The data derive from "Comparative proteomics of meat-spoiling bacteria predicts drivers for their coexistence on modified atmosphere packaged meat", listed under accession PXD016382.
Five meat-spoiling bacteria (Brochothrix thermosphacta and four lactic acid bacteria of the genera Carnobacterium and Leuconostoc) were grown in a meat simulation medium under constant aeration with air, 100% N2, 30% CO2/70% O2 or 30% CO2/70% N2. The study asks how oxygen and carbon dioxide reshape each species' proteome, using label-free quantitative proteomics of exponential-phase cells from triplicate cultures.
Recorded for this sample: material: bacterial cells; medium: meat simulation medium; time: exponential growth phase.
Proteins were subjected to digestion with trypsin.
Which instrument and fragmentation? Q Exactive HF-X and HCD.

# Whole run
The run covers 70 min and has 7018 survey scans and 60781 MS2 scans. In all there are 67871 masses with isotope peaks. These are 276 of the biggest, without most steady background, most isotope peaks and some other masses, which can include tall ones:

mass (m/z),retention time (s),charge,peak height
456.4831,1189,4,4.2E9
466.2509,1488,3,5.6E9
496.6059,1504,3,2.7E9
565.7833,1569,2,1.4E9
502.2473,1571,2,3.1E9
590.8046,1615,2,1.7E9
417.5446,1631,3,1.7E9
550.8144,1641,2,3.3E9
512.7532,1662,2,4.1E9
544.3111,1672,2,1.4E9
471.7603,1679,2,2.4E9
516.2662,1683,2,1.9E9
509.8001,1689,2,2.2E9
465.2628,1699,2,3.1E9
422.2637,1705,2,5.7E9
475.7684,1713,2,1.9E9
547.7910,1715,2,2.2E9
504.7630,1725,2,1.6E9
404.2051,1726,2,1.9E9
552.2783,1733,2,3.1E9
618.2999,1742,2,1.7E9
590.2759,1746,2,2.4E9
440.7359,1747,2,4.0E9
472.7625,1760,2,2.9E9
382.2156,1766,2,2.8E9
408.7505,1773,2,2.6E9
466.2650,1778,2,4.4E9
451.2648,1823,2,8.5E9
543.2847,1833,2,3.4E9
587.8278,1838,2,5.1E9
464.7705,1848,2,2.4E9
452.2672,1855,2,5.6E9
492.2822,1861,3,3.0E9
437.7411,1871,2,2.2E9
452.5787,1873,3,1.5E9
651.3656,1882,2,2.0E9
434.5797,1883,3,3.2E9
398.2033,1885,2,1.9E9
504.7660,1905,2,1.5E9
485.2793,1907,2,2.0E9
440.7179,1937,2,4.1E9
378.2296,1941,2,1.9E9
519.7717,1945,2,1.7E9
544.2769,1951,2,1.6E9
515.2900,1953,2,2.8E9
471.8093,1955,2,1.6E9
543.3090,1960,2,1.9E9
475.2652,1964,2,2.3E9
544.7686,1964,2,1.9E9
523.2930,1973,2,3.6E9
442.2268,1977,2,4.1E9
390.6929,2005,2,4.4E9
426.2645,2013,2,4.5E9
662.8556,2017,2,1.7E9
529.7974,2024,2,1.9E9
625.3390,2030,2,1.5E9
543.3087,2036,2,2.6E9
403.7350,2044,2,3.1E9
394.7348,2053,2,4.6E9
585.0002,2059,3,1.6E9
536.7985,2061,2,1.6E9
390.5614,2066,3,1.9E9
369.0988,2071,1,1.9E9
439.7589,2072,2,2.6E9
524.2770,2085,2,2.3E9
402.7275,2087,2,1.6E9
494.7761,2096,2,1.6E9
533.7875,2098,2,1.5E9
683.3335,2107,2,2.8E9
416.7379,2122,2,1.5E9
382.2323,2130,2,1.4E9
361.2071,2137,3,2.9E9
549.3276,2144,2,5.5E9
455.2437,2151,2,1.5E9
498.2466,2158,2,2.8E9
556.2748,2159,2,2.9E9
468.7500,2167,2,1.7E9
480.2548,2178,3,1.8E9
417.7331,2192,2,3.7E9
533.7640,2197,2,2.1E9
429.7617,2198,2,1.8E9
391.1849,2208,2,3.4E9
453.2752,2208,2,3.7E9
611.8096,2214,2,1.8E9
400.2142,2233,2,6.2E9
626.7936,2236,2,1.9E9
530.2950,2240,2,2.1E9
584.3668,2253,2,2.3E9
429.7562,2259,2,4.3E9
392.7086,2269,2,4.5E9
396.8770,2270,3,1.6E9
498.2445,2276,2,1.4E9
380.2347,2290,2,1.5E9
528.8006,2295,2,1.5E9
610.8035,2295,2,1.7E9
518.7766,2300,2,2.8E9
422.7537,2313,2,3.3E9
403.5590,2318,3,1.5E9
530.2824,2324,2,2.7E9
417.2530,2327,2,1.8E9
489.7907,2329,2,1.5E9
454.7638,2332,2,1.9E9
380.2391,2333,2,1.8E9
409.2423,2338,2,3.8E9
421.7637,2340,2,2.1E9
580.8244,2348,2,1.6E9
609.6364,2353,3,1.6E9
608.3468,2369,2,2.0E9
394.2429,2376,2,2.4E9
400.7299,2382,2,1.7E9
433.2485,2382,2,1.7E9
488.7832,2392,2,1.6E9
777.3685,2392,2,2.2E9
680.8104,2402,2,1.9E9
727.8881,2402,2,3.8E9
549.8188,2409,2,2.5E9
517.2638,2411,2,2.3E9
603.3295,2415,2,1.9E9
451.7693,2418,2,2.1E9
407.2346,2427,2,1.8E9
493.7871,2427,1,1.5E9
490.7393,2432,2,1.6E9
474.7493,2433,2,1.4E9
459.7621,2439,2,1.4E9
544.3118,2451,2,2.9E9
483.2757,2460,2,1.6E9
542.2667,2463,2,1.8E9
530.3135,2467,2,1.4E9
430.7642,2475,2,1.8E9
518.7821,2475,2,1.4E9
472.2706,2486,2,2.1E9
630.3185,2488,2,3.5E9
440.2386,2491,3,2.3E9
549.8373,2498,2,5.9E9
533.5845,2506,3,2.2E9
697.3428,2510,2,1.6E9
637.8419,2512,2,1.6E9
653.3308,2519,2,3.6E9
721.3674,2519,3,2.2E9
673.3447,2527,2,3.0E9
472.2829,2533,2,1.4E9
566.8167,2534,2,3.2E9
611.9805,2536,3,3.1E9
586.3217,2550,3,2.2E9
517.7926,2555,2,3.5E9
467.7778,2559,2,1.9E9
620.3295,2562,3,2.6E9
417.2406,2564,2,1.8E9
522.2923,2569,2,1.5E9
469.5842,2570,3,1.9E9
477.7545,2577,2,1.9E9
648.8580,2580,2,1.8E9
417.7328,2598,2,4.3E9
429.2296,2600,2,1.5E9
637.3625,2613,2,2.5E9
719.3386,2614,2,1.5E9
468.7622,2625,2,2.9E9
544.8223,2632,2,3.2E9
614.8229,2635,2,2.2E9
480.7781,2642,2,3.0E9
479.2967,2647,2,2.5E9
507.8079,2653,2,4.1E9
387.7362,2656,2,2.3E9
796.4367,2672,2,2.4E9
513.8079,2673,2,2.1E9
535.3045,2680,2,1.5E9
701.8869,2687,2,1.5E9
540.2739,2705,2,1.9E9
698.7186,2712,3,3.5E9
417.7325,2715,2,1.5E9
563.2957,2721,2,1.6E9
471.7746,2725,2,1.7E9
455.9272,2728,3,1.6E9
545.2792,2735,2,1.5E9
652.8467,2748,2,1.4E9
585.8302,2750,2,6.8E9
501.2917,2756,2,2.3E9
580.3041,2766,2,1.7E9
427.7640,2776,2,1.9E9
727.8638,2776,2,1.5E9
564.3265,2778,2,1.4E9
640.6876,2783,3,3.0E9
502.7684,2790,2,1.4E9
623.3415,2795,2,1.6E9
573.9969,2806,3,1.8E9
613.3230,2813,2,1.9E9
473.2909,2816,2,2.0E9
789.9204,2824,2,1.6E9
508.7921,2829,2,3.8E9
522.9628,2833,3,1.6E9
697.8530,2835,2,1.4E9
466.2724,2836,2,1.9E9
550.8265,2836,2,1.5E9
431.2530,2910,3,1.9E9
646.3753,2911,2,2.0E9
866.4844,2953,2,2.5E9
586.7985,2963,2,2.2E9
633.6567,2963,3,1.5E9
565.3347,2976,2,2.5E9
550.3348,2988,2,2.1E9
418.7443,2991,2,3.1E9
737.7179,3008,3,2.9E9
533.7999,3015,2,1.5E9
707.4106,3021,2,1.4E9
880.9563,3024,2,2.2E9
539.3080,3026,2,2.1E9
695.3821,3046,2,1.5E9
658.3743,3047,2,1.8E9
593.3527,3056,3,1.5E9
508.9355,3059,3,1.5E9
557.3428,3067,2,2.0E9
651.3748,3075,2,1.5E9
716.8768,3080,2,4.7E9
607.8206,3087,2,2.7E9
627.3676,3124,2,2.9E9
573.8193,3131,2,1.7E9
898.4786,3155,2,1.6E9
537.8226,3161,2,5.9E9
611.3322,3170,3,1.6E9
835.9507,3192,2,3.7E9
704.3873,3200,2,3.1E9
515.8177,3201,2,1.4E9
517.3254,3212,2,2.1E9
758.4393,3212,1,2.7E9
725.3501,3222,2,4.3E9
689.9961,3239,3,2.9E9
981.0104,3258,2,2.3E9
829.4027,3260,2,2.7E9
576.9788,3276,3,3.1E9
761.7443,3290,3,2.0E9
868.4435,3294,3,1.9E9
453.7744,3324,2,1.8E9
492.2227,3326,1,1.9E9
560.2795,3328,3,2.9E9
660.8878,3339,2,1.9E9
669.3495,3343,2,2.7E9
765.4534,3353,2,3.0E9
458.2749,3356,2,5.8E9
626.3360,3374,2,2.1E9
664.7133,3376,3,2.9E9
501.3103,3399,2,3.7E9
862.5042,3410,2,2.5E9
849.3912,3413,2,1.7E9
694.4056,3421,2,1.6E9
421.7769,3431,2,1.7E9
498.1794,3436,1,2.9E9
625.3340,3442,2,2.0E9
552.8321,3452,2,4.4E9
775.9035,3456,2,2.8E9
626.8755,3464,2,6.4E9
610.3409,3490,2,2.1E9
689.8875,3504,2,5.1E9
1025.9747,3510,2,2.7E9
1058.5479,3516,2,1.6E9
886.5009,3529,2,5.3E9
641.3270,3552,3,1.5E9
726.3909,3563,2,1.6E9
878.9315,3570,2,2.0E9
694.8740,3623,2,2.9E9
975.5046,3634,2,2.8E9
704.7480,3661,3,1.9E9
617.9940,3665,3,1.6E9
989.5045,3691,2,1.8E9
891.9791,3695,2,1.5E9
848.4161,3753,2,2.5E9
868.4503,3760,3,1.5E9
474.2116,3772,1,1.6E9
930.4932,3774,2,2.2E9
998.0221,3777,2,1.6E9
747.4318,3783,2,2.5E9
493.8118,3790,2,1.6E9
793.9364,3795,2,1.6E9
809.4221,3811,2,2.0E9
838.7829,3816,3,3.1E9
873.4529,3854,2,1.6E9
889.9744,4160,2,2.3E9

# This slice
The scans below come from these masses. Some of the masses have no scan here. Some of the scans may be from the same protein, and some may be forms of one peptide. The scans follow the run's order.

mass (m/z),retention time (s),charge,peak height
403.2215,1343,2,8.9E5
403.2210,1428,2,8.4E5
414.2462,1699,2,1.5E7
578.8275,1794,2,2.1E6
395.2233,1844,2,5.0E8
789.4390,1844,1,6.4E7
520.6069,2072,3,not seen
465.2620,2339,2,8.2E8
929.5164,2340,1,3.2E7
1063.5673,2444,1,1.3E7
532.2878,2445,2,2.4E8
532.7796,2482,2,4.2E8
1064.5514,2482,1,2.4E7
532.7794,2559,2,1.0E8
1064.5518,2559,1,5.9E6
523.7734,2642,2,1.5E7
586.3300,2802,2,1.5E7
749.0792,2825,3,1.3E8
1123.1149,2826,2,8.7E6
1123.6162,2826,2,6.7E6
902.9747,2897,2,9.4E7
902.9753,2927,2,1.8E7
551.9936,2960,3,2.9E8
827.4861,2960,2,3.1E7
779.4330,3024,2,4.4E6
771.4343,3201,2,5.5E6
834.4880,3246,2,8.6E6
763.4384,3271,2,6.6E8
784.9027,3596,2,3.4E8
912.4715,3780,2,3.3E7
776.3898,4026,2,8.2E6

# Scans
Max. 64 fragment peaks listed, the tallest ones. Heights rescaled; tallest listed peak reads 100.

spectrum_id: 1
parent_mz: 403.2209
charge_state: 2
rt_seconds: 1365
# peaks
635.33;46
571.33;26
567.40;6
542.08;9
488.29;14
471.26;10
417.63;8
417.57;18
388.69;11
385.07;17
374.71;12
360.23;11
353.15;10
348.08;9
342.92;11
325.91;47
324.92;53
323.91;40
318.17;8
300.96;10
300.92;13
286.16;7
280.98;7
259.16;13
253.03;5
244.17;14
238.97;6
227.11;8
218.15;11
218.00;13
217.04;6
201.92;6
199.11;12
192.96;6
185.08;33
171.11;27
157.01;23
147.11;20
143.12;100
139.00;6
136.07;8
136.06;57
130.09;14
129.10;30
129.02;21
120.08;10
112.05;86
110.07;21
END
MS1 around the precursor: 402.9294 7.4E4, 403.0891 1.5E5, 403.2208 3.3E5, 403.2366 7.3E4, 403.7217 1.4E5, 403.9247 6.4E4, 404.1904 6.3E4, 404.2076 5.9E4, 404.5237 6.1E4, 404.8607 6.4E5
Best match: GLM[Oxidation]QAAAK
ID confidence: 99%
Peak labels:
y1-H2O 129.10
y1-NH3 130.09
a2 143.12
y1 147.11
b2 171.11
y2 218.15
y6-CH4SO(2+) 286.16
y6(2+) 318.17
y4 360.23
y7(2+) 374.71
y5-NH3 471.26
y5 488.29
y6-CH4SO 571.33
y6 635.33

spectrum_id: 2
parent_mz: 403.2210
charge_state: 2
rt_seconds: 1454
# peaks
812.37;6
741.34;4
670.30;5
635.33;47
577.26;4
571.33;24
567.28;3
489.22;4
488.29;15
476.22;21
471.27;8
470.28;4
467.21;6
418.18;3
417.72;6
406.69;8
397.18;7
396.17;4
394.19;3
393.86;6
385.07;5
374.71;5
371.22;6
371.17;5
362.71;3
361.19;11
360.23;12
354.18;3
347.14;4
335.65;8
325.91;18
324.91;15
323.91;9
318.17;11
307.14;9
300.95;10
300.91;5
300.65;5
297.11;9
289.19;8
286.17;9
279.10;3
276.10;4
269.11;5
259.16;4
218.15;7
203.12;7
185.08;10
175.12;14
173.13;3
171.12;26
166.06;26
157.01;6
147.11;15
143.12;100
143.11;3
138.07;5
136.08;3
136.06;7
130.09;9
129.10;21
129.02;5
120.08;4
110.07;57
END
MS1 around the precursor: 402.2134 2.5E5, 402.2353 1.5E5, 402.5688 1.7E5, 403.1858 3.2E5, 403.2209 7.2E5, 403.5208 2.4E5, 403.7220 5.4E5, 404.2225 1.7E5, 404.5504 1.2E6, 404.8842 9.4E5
The same precursor as scan 1. Shared peaks include that scan's b2, y1, y2, y4, y5, y6, y6(2+) and y7(2+).
Best match: GLM[Oxidation]QAAAK
ID confidence: 99%
Peak labels:
y1-H2O 129.10
y1-NH3 130.09
a2 143.12
y1 147.11
b2 171.12
y2 218.15
y6-CH4SO(2+) 286.17
y3 289.19
y6(2+) 318.17
int. M[Oxidation]QA 347.14
y4 360.23
parent-CH4SO(2+) 371.22
y7(2+) 374.71
int. M[Oxidation]QAA 418.18
y5-NH3 471.27
y5 488.29
y6-CH4SO 571.33
y6 635.33

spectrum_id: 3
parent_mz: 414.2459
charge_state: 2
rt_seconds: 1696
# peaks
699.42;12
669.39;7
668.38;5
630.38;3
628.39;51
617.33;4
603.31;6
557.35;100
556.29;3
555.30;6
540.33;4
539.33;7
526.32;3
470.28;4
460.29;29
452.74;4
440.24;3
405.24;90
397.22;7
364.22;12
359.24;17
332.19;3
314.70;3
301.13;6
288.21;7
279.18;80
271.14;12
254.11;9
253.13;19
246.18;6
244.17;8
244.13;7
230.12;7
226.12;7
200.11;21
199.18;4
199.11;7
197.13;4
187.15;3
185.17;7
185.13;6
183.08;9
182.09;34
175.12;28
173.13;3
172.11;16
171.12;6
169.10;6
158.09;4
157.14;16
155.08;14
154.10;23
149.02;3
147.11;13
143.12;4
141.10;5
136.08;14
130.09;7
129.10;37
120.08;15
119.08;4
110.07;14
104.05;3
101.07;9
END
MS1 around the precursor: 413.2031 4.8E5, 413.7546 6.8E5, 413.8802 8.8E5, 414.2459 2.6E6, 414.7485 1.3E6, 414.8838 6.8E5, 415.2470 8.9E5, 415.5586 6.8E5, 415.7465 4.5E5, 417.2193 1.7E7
Best match: QAAPTALR
ID confidence: 99%
Peak labels:
a1 101.07
int. AP-CO 141.10
int. AL-CO 157.14
y1-NH3 158.09
int. AP 169.10
int. PT-CO 171.12
a2 172.11
y1 175.12
b2-H2O 182.09
b2-NH3 183.08
int. AL 185.13
int. PT 199.11
b2 200.11
b3-H2O 253.13
b3-NH3 254.11
b3 271.14
y5(2+) 279.18
y2 288.21
y6(2+) 314.70
y3 359.24
parent-H2O(2+) 405.24
y4 460.29
y5-H2O 539.33
y5-NH3 540.33
y5 557.35
y6 628.39
y7 699.42

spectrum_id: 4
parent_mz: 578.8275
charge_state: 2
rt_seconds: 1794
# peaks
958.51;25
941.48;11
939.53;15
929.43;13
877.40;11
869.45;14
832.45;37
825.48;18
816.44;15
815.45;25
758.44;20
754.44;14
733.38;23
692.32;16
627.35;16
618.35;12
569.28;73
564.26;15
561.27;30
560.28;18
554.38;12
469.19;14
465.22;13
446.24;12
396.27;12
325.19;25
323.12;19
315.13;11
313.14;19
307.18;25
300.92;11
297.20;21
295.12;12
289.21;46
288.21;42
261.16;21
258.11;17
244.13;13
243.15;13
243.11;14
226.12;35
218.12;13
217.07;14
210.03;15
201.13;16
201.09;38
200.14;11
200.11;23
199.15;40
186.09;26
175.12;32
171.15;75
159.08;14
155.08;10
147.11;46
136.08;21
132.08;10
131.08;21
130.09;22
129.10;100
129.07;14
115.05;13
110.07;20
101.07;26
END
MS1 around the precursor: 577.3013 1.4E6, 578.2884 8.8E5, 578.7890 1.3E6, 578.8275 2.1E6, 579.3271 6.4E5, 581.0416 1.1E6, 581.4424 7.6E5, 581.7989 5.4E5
Best match: VVNKIEAAGGQA
ID confidence: 70%
Peak labels:
imm Q 101.07
a2 171.15
b2 199.15
y2-H2O 200.11
y2-NH3 201.09
y2 218.12
y3-NH3 258.11
y4-NH3 315.13
b5 554.38
b7 754.44
b8 825.48
b10 939.53
y10-NH3 941.48
y10 958.51

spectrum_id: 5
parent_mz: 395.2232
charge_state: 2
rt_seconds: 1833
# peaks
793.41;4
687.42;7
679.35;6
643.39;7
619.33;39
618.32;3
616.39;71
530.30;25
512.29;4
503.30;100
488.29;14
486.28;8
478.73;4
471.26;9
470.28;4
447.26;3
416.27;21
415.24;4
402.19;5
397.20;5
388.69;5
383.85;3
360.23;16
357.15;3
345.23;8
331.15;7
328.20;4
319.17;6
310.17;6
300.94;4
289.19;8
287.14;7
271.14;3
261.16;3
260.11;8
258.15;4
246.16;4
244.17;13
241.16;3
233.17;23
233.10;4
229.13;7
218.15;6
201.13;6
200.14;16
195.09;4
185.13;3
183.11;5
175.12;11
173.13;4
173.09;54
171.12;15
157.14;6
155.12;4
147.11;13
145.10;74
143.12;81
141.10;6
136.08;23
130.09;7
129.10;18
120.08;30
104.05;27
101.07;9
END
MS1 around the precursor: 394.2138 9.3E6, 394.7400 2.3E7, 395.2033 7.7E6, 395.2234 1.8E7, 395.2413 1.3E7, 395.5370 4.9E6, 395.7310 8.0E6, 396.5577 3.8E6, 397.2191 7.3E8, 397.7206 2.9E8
Relative to scan 1, this peptide measures about 16.00 Da lighter. Recurring here: scan 1's b2, y1, y2, y4 and y5. Shifted by that mass, divided by the ion's charge: scan 1's y6 to 619.33, y6(2+) to 310.17.
Best match: GLMQAAAK
ID confidence: 99%
Peak labels:
imm Q 101.07
imm M 104.05
y1-H2O 129.10
y1-NH3 130.09
a2 143.12
y1 147.11
b2 171.12
y2-H2O 200.14
y2-NH3 201.13
y2 218.15
int. QAA 271.14
y3 289.19
y6(2+) 310.17
int. MQA 331.15
y4 360.23
int. MQAA 402.19
y5-NH3 471.26
y5 488.29
y6 619.33
Probable co-eluting peptide: TAISAVAR (2+, m/z 394.74): b2 173.09, y1 175.12, y2 246.16, y3 345.23, y4 416.27, y5 503.30, y6 616.39, y7 687.42

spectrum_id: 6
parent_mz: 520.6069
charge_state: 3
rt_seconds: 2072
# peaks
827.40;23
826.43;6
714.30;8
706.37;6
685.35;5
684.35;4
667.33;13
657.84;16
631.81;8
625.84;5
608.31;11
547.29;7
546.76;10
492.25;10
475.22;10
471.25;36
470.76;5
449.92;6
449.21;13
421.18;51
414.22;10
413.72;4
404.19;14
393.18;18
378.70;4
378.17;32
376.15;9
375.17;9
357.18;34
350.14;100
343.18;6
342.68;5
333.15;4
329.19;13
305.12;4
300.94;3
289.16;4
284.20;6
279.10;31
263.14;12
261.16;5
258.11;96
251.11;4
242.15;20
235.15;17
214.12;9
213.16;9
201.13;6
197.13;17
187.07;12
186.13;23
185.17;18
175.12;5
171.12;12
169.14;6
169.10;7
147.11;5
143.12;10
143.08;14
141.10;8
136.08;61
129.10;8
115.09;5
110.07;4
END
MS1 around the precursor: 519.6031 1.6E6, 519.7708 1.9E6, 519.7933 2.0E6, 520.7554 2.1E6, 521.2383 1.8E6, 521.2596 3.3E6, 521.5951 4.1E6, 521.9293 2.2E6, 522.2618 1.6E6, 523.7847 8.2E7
Best match: no peptide assigned

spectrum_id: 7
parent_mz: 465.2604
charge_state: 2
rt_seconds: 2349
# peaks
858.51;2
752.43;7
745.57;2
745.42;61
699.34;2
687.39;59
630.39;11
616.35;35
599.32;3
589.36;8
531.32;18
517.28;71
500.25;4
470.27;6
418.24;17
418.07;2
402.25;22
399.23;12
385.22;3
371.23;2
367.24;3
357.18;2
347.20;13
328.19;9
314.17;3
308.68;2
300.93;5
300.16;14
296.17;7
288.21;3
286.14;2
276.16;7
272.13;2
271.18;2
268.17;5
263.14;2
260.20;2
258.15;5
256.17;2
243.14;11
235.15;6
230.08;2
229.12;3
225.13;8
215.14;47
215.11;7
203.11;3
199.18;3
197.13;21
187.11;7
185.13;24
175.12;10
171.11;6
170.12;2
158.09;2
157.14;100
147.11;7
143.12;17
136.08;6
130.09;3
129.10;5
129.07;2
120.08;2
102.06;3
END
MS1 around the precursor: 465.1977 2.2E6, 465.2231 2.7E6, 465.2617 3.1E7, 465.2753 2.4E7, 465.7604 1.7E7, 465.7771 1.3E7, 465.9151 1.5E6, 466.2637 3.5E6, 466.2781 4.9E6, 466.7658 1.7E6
Best match: ELAVDNIR
ID confidence: 99%
Peak labels:
a1 102.06
int. AV-CO 143.12
y1-NH3 158.09
int. AV 171.11
y1 175.12
int. VD-CO 187.11
int. VD 215.11
a2 215.14
b2-H2O 225.13
int. DN 230.08
b2 243.14
y2-NH3 271.18
int. AVD 286.14
y2 288.21
b3-H2O 296.17
y5(2+) 308.68
b3 314.17
y3 402.25
y4-NH3 500.25
y4 517.28
y5-NH3 599.32
y5 616.35
y6 687.39
Probable co-eluting peptide: AIDVIAAEK (2+, m/z 465.28): y1 147.11, b2 185.13, y2 276.16, b3 300.16, y3 347.20, b4 399.23, y4 418.24, y5 531.32, y6 630.39, y7 745.42, y8 858.51

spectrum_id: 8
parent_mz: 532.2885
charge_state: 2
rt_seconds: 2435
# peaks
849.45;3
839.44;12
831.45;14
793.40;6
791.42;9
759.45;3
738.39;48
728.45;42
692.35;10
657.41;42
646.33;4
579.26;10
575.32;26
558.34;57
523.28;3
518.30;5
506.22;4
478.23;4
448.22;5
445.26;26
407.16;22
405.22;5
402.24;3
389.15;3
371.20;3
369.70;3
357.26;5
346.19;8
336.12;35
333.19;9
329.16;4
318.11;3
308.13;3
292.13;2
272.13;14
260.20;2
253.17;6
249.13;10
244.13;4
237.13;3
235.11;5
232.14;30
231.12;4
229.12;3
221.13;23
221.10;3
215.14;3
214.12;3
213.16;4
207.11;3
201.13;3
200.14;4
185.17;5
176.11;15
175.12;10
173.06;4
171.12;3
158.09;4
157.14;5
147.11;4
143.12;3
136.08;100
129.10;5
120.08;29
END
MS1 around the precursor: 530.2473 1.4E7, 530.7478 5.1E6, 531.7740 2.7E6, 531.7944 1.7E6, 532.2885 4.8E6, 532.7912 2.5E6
Best match: DGYAVIVNGR
ID confidence: 99%
Peak labels:
imm Y 136.08
int. AV-CO 143.12
y1-NH3 158.09
int. AV 171.12
b2 173.06
y1 175.12
int. VI-CO 185.17
int. YA-CO 207.11
int. VI 213.16
int. VN 214.12
int. GY 221.10
y2 232.14
int. YA 235.11
int. GYA 292.13
a3 308.13
b3-H2O 318.11
y3-NH3 329.16
b3 336.12
y3 346.19
b4-H2O 389.15
b4 407.16
y4 445.26
parent-H2O(2+) 523.28
y5 558.34
y6 657.41
y7 728.45

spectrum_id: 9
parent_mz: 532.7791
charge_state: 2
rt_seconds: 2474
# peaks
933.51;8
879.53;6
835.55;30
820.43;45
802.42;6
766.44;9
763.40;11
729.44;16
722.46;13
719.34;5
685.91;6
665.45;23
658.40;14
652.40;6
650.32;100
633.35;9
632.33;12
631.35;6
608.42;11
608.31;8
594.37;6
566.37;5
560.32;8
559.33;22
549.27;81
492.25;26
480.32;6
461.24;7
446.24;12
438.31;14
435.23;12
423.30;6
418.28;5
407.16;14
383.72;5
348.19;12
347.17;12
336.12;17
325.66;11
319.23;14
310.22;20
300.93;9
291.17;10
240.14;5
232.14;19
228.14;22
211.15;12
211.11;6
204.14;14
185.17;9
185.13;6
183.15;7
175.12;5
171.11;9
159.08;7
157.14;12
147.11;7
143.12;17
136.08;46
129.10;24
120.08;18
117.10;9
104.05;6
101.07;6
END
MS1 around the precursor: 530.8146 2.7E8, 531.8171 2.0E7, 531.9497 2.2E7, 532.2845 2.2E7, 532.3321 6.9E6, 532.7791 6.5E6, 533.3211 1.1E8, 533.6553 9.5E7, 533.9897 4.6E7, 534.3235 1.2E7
Relative to scan 8, the neutral mass is about 0.98 Da heavier. Recurring here: that scan's b3, b4, y1 and y2. Moved by the same mass: scan 8's y3 to 347.17, y4 to 446.24, y5 to 559.33, y6 to 658.40, y7 to 729.44.
Best match: DGYAVIVN[Deamidated]GR
ID confidence: 99%
Peak labels:
imm Y 136.08
y1 175.12
y2 232.14
b3 336.12
y3 347.17
b4 407.16
y4 446.24
y5 559.33
y6 658.40
y7 729.44

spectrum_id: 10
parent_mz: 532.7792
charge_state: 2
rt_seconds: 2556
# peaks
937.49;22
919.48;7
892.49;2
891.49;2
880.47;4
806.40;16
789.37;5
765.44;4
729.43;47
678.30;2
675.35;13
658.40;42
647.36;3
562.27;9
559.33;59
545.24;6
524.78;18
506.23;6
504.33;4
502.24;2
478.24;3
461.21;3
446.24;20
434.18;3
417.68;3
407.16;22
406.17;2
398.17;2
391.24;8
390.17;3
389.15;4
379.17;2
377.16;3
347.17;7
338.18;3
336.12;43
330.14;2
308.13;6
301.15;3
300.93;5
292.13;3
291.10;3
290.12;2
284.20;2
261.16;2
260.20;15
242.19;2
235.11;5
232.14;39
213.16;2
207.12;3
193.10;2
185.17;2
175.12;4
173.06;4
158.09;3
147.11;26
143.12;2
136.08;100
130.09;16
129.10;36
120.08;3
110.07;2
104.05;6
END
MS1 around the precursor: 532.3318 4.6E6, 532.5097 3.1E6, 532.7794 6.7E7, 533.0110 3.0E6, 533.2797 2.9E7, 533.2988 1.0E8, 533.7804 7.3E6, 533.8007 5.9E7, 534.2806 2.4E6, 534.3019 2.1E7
Same precursor as scan 9. Recurring here: scan 9's b4, y1, y2, y3, y4, y5, y6 and y7.
Best match: DGYAVIVN[Deamidated]GR
ID confidence: 99%
Peak labels:
imm Y 136.08
y1-NH3 158.09
b2 173.06
y1 175.12
int. VI-CO 185.17
int. YA-CO 207.12
int. VI 213.16
y2 232.14
int. YA 235.11
int. AVI 284.20
int. GYA 292.13
a3 308.13
y3-NH3 330.14
b3 336.12
y3 347.17
a4 379.17
b4-H2O 389.15
b4 407.16
y4 446.24
a5 478.24
b5 506.23
y5 559.33
y6 658.40
y7 729.43
y8 892.49

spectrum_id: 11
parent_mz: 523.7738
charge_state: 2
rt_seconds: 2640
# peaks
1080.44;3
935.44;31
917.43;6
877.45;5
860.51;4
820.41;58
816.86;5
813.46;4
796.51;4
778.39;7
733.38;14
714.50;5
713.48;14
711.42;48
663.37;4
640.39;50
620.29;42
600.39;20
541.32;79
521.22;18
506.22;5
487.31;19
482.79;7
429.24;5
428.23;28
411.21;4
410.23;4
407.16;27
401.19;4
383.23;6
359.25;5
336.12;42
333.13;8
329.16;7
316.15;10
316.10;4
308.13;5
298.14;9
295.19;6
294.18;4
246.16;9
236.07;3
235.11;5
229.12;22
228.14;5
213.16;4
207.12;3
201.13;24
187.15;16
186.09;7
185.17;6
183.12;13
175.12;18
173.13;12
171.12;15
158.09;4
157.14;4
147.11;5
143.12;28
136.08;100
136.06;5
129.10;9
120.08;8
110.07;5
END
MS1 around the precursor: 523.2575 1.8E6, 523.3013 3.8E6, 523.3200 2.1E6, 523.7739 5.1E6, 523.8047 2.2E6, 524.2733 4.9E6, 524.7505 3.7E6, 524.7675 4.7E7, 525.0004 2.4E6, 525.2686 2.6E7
Against scan 8, this peptide measures about 17.03 Da lighter. The peaks in common include scan 8's b3, b4 and y1. Moved by the same mass: scan 8's y3 to 329.16, y4 to 428.23, y5 to 541.32, y6 to 640.39, y7 to 711.42.
Best match: DGYAVIVN[Ammonia-loss]GR
ID confidence: 70%
Peak labels:
imm Y 136.08
int. AV-CO 143.12
y1-NH3 158.09
int. AV 171.12
y1 175.12
int. VI-CO 185.17
int. YA-CO 207.12
int. VI 213.16
int. YA 235.11
a3 308.13
y3 329.16
b3 336.12
b4 407.16
y4-NH3 411.21
y4 428.23
y5 541.32
y6 640.39
y7 711.42

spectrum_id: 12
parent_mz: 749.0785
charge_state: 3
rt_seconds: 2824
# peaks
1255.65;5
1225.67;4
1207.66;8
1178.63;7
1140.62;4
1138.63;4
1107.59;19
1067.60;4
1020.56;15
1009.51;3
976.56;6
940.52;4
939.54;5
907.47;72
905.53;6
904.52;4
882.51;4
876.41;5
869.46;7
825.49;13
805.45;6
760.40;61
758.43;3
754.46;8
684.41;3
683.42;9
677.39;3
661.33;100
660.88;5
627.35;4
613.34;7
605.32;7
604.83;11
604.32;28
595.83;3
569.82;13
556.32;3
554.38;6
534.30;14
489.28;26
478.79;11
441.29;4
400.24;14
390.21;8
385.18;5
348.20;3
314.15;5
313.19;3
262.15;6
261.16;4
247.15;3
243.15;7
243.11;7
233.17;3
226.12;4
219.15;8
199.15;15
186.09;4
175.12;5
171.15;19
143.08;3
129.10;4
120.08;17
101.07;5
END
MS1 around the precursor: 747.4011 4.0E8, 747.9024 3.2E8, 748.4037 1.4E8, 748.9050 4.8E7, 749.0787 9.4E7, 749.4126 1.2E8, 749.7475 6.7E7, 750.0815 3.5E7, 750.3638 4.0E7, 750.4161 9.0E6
Best match: VVNKIEAAGGQASLFVGDVQSR
ID confidence: 99%
Peak labels:
imm Q 101.07
imm F 120.08
int. AA 143.08
a2 171.15
y1 175.12
int. GQ 186.09
b2 199.15
int. FV-CO 219.15
int. LF-CO 233.17
int. GGQ 243.11
int. NK 243.15
int. FV 247.15
int. LF 261.16
y2 262.15
b3 313.19
int. AGGQ 314.15
int. SLF 348.20
y3 390.21
b4 441.29
y4 489.28
b11(2+) 534.30
b5 554.38
b12(2+) 569.82
b13(2+) 613.34
b14-H2O(2+) 660.88
y6 661.33
b6 683.42
b7 754.46
y7 760.40
b8 825.49
b9 882.51
y8 907.47
b10 939.54
y9 1020.56
b11 1067.60
y10 1107.59
b12 1138.63
y11 1178.63
b13-H2O 1207.66
b13 1225.67

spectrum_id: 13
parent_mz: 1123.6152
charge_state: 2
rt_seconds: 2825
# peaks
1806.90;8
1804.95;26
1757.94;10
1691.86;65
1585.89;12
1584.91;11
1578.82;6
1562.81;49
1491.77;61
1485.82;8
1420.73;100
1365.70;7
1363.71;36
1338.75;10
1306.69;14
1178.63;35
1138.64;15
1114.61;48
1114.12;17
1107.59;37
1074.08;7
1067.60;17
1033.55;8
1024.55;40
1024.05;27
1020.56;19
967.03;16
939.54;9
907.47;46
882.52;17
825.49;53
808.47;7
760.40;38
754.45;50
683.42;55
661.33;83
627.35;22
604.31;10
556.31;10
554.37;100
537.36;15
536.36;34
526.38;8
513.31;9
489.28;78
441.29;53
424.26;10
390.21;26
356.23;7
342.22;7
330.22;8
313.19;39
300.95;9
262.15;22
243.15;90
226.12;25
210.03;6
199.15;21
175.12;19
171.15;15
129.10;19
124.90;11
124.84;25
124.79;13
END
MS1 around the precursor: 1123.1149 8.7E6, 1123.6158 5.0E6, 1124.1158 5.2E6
Best match: VVNKIEAAGGQASLFVGDVQSR as its M+1 isotope
ID confidence: 90%
Peak labels:
a2 171.15
y1 175.12
b2 199.15
int. NK 243.15
y2 262.15
b3 313.19
int. VNK 342.22
int. NKI 356.23
y3 390.21
b4-NH3 424.26
b4 441.29
y4 489.28
a5 526.38
b5-H2O 536.36
b5 554.37
y5 604.31
y6 661.33
b6 683.42
b7 754.45
y7 760.40
b8-NH3 808.47
b8 825.49
b9 882.52
y8 907.47
b10 939.54
y19(2+) 967.03
y9 1020.56
y20(2+) 1024.05
y20(2+) iso1 1024.55
b11 1067.60
y10 1107.59
parent-NH3(2+) 1114.61
b12 1138.64
y11 1178.63
y12 1306.69
b14 1338.75
y13 1363.71
y14 1420.73
b15 1485.82
y15 1491.77
y16 1562.81
b16 1584.91
y17 1691.86
y18 1804.95

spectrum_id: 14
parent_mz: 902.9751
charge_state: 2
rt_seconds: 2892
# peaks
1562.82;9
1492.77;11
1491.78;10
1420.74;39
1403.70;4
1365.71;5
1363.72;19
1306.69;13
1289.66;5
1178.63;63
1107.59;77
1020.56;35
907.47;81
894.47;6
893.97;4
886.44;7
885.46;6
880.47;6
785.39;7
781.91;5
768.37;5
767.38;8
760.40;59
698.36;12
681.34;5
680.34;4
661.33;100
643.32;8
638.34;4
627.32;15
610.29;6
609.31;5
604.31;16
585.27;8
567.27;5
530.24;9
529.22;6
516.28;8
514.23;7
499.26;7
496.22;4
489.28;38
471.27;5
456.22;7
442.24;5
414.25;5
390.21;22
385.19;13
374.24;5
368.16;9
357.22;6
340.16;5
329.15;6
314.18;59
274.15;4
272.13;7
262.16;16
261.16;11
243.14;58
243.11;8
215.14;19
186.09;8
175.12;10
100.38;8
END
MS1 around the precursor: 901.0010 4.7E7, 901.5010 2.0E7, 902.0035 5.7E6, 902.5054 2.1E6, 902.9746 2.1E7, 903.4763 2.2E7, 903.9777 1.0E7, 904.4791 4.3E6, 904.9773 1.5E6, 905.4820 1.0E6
Relative to scan 12, the neutral mass is about 440.28 Da lighter. Recurring here: that scan's y3, y4, y6, y7, y8, y9, y10 and y11. Moved by the same mass: that scan's b6 to 243.14 (b2 here), b7 to 314.18 (b3 here), b9 to 442.24 (b5 here), b10 to 499.26 (b6 here), b11 to 627.32 (b7 here).
Best match: IEAAGGQASLFVGDVQSR
ID confidence: 99%
Peak labels:
y1 175.12
int. GQ 186.09
a2 215.14
int. GGQ 243.11
b2 243.14
y2 262.16
int. EAA 272.13
b3 314.18
int. EAAG 329.15
y3 390.21
b5 442.24
a6 471.27
y4 489.28
b6 499.26
y5 604.31
b7-H2O 609.31
b7-NH3 610.29
b7 627.32
y6-H2O 643.32
y6 661.33
b8-H2O 680.34
b8 698.36
y7 760.40
b9-H2O 767.38
y16(2+) 781.91
b9 785.39
b10-H2O 880.47
parent-H2O(2+) 893.97
parent-H2O(2+) iso1 894.47
y8 907.47
y9 1020.56
y10 1107.59
y11 1178.63
y12-NH3 1289.66
y12 1306.69
y13 1363.72
y14-NH3 1403.70
y14 1420.74
y15 1491.78
y16 1562.82

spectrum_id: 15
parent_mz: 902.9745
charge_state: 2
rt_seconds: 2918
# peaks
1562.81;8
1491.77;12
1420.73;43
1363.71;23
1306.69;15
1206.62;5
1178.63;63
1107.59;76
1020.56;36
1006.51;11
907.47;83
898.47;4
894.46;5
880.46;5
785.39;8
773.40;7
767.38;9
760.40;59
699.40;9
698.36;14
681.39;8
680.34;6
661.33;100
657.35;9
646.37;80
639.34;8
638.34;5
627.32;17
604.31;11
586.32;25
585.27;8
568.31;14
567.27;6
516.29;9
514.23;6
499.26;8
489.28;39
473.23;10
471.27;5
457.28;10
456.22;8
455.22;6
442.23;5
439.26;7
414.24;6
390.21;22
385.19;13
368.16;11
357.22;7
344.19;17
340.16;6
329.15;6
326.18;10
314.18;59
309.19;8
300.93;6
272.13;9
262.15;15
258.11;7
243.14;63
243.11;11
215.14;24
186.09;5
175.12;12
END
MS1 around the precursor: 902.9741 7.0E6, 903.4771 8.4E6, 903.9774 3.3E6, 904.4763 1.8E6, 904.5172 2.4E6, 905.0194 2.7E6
Same precursor as scan 14 and at about the same time. The peaks in common include scan 14's y9, y10, y11, y12, y13, y14, y15 and y16.
Best match: IEAAGGQASLFVGDVQSR
ID confidence: 99%
Peak labels:
y1 175.12
int. GQ 186.09
a2 215.14
int. GGQ 243.11
b2 243.14
y2 262.15
int. EAA 272.13
b3 314.18
int. EAAG 329.15
y3 390.21
a5 414.24
b5 442.23
y4 489.28
b6 499.26
y5 604.31
b7 627.32
y6 661.33
b8-H2O 680.34
b8 698.36
y7 760.40
b9-H2O 767.38
y16-NH3(2+) 773.40
b9 785.39
b10-H2O 880.46
parent-NH3(2+) 894.46
b10 898.47
y8 907.47
y9 1020.56
y10 1107.59
y11 1178.63
y12 1306.69
y13 1363.71
y14 1420.73
y15 1491.77
y16 1562.81

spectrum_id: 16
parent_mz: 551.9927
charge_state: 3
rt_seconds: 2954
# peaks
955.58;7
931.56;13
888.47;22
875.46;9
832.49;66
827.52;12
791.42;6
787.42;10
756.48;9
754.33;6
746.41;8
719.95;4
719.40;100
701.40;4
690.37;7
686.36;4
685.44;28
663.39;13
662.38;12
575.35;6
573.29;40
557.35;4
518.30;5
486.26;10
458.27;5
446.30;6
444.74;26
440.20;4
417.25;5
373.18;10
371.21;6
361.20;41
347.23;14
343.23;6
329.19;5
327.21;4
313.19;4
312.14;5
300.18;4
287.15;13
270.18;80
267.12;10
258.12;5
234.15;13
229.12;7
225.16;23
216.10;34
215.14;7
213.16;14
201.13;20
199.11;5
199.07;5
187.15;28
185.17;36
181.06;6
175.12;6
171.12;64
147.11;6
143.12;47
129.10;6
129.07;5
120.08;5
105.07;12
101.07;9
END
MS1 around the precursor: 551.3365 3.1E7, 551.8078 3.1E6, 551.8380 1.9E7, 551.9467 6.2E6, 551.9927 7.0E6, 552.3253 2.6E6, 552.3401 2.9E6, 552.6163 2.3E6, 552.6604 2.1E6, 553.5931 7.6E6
Best match: SQIWALQAAPTALRK
ID confidence: 90%
Peak labels:
imm Q 101.07
y1-H2O 129.10
y1 147.11
b2-NH3 199.07
b2 216.10
b3 329.19
y6(2+) 343.23
y6 685.44
y13(2+) 719.95
y7 756.48
y8 827.52
y9 955.58
Probable co-eluting peptide: DLEDLTLER (2+, m/z 552.29): y1 175.12, b2 229.12, y3 417.25, y4 518.30, y6 746.41, y7 875.46

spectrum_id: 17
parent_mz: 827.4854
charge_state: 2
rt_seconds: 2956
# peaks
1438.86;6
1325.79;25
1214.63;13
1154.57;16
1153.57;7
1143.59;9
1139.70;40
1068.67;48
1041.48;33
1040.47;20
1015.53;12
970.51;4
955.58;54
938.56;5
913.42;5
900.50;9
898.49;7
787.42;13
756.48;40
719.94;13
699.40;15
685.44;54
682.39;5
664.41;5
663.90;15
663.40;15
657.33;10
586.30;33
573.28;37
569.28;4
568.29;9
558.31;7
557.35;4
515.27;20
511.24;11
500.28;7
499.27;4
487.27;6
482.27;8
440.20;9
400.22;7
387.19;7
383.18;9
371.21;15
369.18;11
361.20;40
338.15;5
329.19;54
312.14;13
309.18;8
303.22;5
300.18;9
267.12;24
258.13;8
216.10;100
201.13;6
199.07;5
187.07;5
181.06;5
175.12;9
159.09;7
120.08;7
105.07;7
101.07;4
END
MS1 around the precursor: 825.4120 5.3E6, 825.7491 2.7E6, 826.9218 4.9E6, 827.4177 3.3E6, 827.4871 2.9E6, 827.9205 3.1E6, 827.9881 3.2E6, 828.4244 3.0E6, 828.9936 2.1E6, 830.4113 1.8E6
The same neutral mass as scan 16, at another charge and at about the same time. Recurring here: that scan's b2, b3, y6, y7, y9 and y13(2+).
Best match: SQIWALQAAPTALRK
ID confidence: 99%
Peak labels:
imm Q 101.07
imm W 159.09
b2-NH3 199.07
b2 216.10
int. WA 258.13
int. IW 300.18
y2 303.22
b3 329.19
int. IWA 371.21
a4 487.27
int. QIWA 499.27
b4 515.27
a5 558.31
b5-H2O 568.29
b5-NH3 569.28
b5 586.30
y12(2+) 663.40
y12(2+) iso1 663.90
y6 685.44
y13(2+) 719.94
y7 756.48
b8 898.49
y9-NH3 938.56
y9 955.58
y10 1068.67
y11 1139.70
y12 1325.79
y13 1438.86

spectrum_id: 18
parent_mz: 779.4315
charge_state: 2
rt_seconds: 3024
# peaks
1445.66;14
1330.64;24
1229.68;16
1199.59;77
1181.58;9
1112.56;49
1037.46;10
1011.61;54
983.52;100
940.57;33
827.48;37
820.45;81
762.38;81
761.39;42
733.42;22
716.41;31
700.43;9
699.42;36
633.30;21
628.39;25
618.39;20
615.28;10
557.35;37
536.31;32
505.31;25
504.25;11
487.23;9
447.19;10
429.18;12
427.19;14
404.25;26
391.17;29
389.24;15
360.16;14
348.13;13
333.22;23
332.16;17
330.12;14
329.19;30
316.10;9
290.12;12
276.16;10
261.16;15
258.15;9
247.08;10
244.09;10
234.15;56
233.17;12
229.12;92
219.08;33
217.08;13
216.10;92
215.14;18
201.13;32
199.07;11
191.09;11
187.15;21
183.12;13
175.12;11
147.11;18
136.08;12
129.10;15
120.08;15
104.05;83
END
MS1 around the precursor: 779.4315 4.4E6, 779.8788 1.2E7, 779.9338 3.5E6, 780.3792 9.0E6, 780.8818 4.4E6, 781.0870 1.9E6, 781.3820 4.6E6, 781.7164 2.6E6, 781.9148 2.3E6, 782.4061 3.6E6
Relative to scan 17, this peptide measures about 96.11 Da lighter. Recurring here: that scan's b2 and b3. Moved by the same mass: that scan's y12 to 1229.68 (y11 here).
Best match: SQIW[Dioxidation]ALQAAPTALR
ID confidence: 90%
Peak labels:
y1 175.12
b2-NH3 199.07
b2 216.10
b3 329.19
y5 557.35
y6 628.39
y7 699.42
y8 827.48
y9 940.57
b9-H2O 983.52
y10 1011.61
y11 1229.68

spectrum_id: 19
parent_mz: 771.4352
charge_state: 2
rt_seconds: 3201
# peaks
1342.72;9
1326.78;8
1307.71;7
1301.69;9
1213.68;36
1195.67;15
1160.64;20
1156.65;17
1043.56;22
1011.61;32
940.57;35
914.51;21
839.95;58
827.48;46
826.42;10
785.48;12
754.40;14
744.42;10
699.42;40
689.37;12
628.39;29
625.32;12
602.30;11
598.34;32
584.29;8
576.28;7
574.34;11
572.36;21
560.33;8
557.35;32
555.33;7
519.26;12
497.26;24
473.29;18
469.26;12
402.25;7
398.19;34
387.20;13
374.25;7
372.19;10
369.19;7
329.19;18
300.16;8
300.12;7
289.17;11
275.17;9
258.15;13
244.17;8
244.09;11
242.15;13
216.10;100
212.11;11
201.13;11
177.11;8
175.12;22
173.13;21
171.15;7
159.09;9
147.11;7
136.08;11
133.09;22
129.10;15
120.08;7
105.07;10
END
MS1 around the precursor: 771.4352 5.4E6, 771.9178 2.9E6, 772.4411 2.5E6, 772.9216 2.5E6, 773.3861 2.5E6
Against scan 18, this peptide measures about 15.99 Da lighter. The peaks in common include scan 18's b3, y1, y5, y6, y7, y8, y9 and y10. Shifted by that mass: scan 18's y11 to 1213.68.
Best match: SQIW[Oxidation]ALQAAPTALR
ID confidence: 90%
Peak labels:
imm W 159.09
y1 175.12
b2 216.10
int. QI 242.15
b3 329.19
y5 557.35
b5-H2O 584.29
y11-H2O(2+) 598.34
b5 602.30
y6 628.39
y7 699.42
b7-NH3 826.42
y8 827.48
y9 940.57
y10 1011.61
y11-H2O 1195.67
y11 1213.68
y12 1326.78

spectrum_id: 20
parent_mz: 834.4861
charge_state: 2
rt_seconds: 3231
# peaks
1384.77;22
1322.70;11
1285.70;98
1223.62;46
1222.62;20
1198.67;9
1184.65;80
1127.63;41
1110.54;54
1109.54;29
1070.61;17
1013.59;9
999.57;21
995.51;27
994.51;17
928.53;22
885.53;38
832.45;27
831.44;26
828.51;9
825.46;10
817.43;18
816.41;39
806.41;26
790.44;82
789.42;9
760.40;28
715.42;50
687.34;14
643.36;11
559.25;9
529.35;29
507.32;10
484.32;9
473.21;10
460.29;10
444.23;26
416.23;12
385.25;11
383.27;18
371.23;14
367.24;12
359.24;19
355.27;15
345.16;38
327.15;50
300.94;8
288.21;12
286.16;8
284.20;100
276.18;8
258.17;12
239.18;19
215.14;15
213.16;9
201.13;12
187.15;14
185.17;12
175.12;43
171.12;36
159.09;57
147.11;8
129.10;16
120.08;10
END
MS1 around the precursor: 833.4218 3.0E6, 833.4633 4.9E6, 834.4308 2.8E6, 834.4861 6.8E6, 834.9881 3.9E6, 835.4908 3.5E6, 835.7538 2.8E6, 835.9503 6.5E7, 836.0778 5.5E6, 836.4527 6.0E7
Best match: VAIVTGGGQGIGEGIALR
ID confidence: 99%
Peak labels:
b2 171.12
y1 175.12
b3 284.20
y2 288.21
a4 355.27
y3 359.24
int. IVTG 371.23
b4 383.27
int. AIVT 385.25
b5 484.32
y5 529.35
y7 715.42
y9 885.53
y10 1013.59
y11 1070.61
y12 1127.63
y13 1184.65
y14 1285.70
y15 1384.77
Probable co-eluting peptide: GTWVIDYAGQDLTAR (2+, m/z 833.42): b3 345.16, b4 444.23, y4 460.29, y7 760.40, y8 831.44, y9 994.51, y10 1109.54, y11 1222.62

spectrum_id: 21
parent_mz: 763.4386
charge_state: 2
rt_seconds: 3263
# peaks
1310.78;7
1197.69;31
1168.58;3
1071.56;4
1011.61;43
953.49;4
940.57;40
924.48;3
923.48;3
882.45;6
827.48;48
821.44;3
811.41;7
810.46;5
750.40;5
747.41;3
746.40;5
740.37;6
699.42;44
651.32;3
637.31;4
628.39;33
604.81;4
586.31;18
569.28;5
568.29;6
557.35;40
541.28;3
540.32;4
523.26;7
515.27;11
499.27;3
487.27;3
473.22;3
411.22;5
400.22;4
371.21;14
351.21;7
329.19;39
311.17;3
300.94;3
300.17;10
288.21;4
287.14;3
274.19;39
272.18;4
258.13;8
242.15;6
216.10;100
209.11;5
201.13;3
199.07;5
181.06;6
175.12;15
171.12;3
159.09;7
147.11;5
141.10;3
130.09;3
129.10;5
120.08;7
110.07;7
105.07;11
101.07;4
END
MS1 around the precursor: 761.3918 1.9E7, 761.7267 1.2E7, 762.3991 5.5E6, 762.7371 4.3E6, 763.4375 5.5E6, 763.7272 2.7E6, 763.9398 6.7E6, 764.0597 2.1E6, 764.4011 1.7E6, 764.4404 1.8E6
Relative to scan 19, the neutral mass is about 15.99 Da lighter. The peaks in common include scan 19's b3, y1, y5, y6, y7, y8, y9 and y10. Shifted by that mass: that scan's b5 to 586.31, y11 to 1197.69, y12 to 1310.78.
Best match: SQIWALQAAPTALR
ID confidence: 99%
Peak labels:
imm Q 101.07
imm W 159.09
y1 175.12
b2-NH3 199.07
b2 216.10
int. QI 242.15
int. WA 258.13
int. IW-CO 272.18
y2 288.21
int. IW 300.17
b3-H2O 311.17
b3 329.19
int. IWA 371.21
a4 487.27
int. QIWA 499.27
b4 515.27
y5-NH3 540.32
y5 557.35
b5-H2O 568.29
b5-NH3 569.28
b5 586.31
y6 628.39
y7 699.42
y8-NH3 810.46
y8 827.48
y9 940.57
y10 1011.61
y11 1197.69
y12 1310.78

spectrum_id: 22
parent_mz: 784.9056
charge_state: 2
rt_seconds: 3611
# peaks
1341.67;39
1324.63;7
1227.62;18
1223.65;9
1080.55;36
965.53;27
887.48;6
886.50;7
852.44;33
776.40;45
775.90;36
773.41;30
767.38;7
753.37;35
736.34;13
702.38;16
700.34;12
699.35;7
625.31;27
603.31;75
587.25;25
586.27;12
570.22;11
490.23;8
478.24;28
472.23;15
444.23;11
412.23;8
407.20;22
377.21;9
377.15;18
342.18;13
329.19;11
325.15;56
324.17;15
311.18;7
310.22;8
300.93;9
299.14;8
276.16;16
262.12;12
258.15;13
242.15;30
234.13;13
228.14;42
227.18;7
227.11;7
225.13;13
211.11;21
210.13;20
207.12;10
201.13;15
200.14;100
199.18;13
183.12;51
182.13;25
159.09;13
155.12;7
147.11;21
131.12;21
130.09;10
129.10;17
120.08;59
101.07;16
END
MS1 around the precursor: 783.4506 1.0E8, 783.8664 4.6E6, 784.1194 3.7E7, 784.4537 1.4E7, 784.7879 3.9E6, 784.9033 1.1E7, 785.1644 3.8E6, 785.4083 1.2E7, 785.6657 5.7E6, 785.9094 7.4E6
Best match: QVNFDLVQFAMEK
ID confidence: 99%
Peak labels:
a1 101.07
imm F 120.08
y1-H2O 129.10
y1-NH3 130.09
y1 147.11
a2 200.14
b2-H2O 210.13
b2-NH3 211.11
b2 228.14
int. NF-CO 234.13
y2-H2O 258.15
int. NF 262.12
y2 276.16
b3-H2O 324.17
b3-NH3 325.15
b3 342.18
int. NFD 377.15
y3 407.20
b4-NH3 472.23
y4 478.24
int. NFDL 490.23
b5-H2O 586.27
b5-NH3 587.25
y5 625.31
b6-H2O 699.35
b6-NH3 700.34
y6-NH3 736.34
y6 753.37
parent-H2O(2+) 775.90
parent-H2O(2+) iso1 776.40
y7 852.44
y8 965.53
y9 1080.55
y10 1227.62
y11 1341.67
Probable co-eluting peptide: LQSFPSNIIAGIHHFEPSEFIAVPETEK (4+, m/z 785.16): b2 242.15, b3 329.19, y3 377.21, y5 603.31, y6 702.38, y7 773.41, y8 886.50

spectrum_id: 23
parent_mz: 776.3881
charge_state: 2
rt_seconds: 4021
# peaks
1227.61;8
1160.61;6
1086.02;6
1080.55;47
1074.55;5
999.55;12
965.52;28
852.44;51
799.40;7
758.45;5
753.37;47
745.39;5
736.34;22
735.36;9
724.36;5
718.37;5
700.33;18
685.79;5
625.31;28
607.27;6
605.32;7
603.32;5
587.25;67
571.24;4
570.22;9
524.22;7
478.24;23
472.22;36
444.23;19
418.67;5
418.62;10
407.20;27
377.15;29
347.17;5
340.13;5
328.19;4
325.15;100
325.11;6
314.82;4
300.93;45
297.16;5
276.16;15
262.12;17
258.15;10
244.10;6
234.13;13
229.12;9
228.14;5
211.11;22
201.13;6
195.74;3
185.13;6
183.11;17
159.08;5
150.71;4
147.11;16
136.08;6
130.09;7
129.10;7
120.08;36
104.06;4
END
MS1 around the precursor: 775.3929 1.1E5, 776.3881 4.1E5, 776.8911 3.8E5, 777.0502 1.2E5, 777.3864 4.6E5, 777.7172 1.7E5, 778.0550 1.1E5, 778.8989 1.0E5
Relative to scan 22, this peptide measures about 17.04 Da lighter. Shared peaks include that scan's y2, y3, y4, y5, y6, y7, y8 and y9. Shifted by that mass: scan 22's b3 to 325.15.
Best match: [Gln->pyro-Glu]-QVNFDLVQFAMEK
ID confidence: 99%
Peak labels:
imm M 104.06
imm F 120.08
y1-H2O 129.10
y1-NH3 130.09
y1 147.11
a2 183.11
int. DL-CO 201.13
b2 211.11
int. VQ 228.14
int. DL 229.12
int. NF-CO 234.13
y2-H2O 258.15
int. NF 262.12
y2 276.16
a3 297.16
b3 325.15
int. DLV 328.19
int. QFA 347.17
int. NFD 377.15
y3 407.20
a4 444.23
b4 472.22
y4 478.24
b5-NH3 570.22
b5 587.25
y5 625.31
b6 700.33
y6-H2O 735.36
y6-NH3 736.34
y6 753.37
b7 799.40
y7 852.44
y8 965.52
y9 1080.55

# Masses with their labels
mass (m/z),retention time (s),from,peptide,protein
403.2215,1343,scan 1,GLM[Oxidation]QAAAK,Glucose 1-dehydrogenase (A0AB35FZU6)
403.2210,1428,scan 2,GLM[Oxidation]QAAAK,Glucose 1-dehydrogenase (A0AB35FZU6)
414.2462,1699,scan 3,QAAPTALR,Glucose 1-dehydrogenase (A0AB35FZU6)
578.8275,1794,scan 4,VVNKIEAAGGQA (uncertain),"Glucose 1-dehydrogenase (A0AB35FZU6), if the peptide is right"
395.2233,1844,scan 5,GLMQAAAK,Glucose 1-dehydrogenase (A0AB35FZU6)
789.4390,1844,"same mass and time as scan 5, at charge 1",GLMQAAAK,Glucose 1-dehydrogenase (A0AB35FZU6)
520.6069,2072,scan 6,unknown,-
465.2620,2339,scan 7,ELAVDNIR,Glucose 1-dehydrogenase (A0AB35FZU6)
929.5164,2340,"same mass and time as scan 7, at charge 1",ELAVDNIR,Glucose 1-dehydrogenase (A0AB35FZU6)
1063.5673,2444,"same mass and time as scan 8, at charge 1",DGYAVIVNGR,Glucose 1-dehydrogenase (A0AB35FZU6)
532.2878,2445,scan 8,DGYAVIVNGR,Glucose 1-dehydrogenase (A0AB35FZU6)
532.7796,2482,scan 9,DGYAVIVN[Deamidated]GR,Glucose 1-dehydrogenase (A0AB35FZU6)
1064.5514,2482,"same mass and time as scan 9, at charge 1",DGYAVIVN[Deamidated]GR,Glucose 1-dehydrogenase (A0AB35FZU6)
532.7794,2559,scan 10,DGYAVIVN[Deamidated]GR,Glucose 1-dehydrogenase (A0AB35FZU6)
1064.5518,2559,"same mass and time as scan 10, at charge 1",DGYAVIVN[Deamidated]GR,Glucose 1-dehydrogenase (A0AB35FZU6)
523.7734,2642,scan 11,DGYAVIVN[Ammonia-loss]GR (uncertain),"Glucose 1-dehydrogenase (A0AB35FZU6), if the peptide is right"
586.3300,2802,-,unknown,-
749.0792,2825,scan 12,VVNKIEAAGGQASLFVGDVQSR,Glucose 1-dehydrogenase (A0AB35FZU6)
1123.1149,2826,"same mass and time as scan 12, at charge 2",VVNKIEAAGGQASLFVGDVQSR,Glucose 1-dehydrogenase (A0AB35FZU6)
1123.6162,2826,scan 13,VVNKIEAAGGQASLFVGDVQSR as its M+1 isotope,Glucose 1-dehydrogenase (A0AB35FZU6)
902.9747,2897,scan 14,IEAAGGQASLFVGDVQSR,Glucose 1-dehydrogenase (A0AB35FZU6)
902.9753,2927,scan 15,IEAAGGQASLFVGDVQSR,Glucose 1-dehydrogenase (A0AB35FZU6)
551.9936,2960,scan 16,SQIWALQAAPTALRK,Glucose 1-dehydrogenase (A0AB35FZU6)
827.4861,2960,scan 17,SQIWALQAAPTALRK,Glucose 1-dehydrogenase (A0AB35FZU6)
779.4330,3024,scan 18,SQIW[Dioxidation]ALQAAPTALR,Glucose 1-dehydrogenase (A0AB35FZU6)
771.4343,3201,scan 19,SQIW[Oxidation]ALQAAPTALR,Glucose 1-dehydrogenase (A0AB35FZU6)
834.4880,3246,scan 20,VAIVTGGGQGIGEGIALR,Glucose 1-dehydrogenase (A0AB35FZU6)
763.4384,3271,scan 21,SQIWALQAAPTALR,Glucose 1-dehydrogenase (A0AB35FZU6)
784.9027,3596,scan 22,QVNFDLVQFAMEK,Glucose 1-dehydrogenase (A0AB35FZU6)
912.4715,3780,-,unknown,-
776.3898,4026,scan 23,[Gln->pyro-Glu]-QVNFDLVQFAMEK,Glucose 1-dehydrogenase (A0AB35FZU6)

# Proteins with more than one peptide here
- Scans 1, 2, 3, 5, 7, 8, 9, 10, 12, 13, 14, 15, 16, 17, 18, 19, 20, 21, 22 and 23: 10 peptides of Glucose 1-dehydrogenase (KII88_06810, A0AB35FZU6). These scans cover residues 5-22, 26-35, 43-77, 114-128 and 163-178 of its 258 residues. Scans 4 and 11 may belong here too.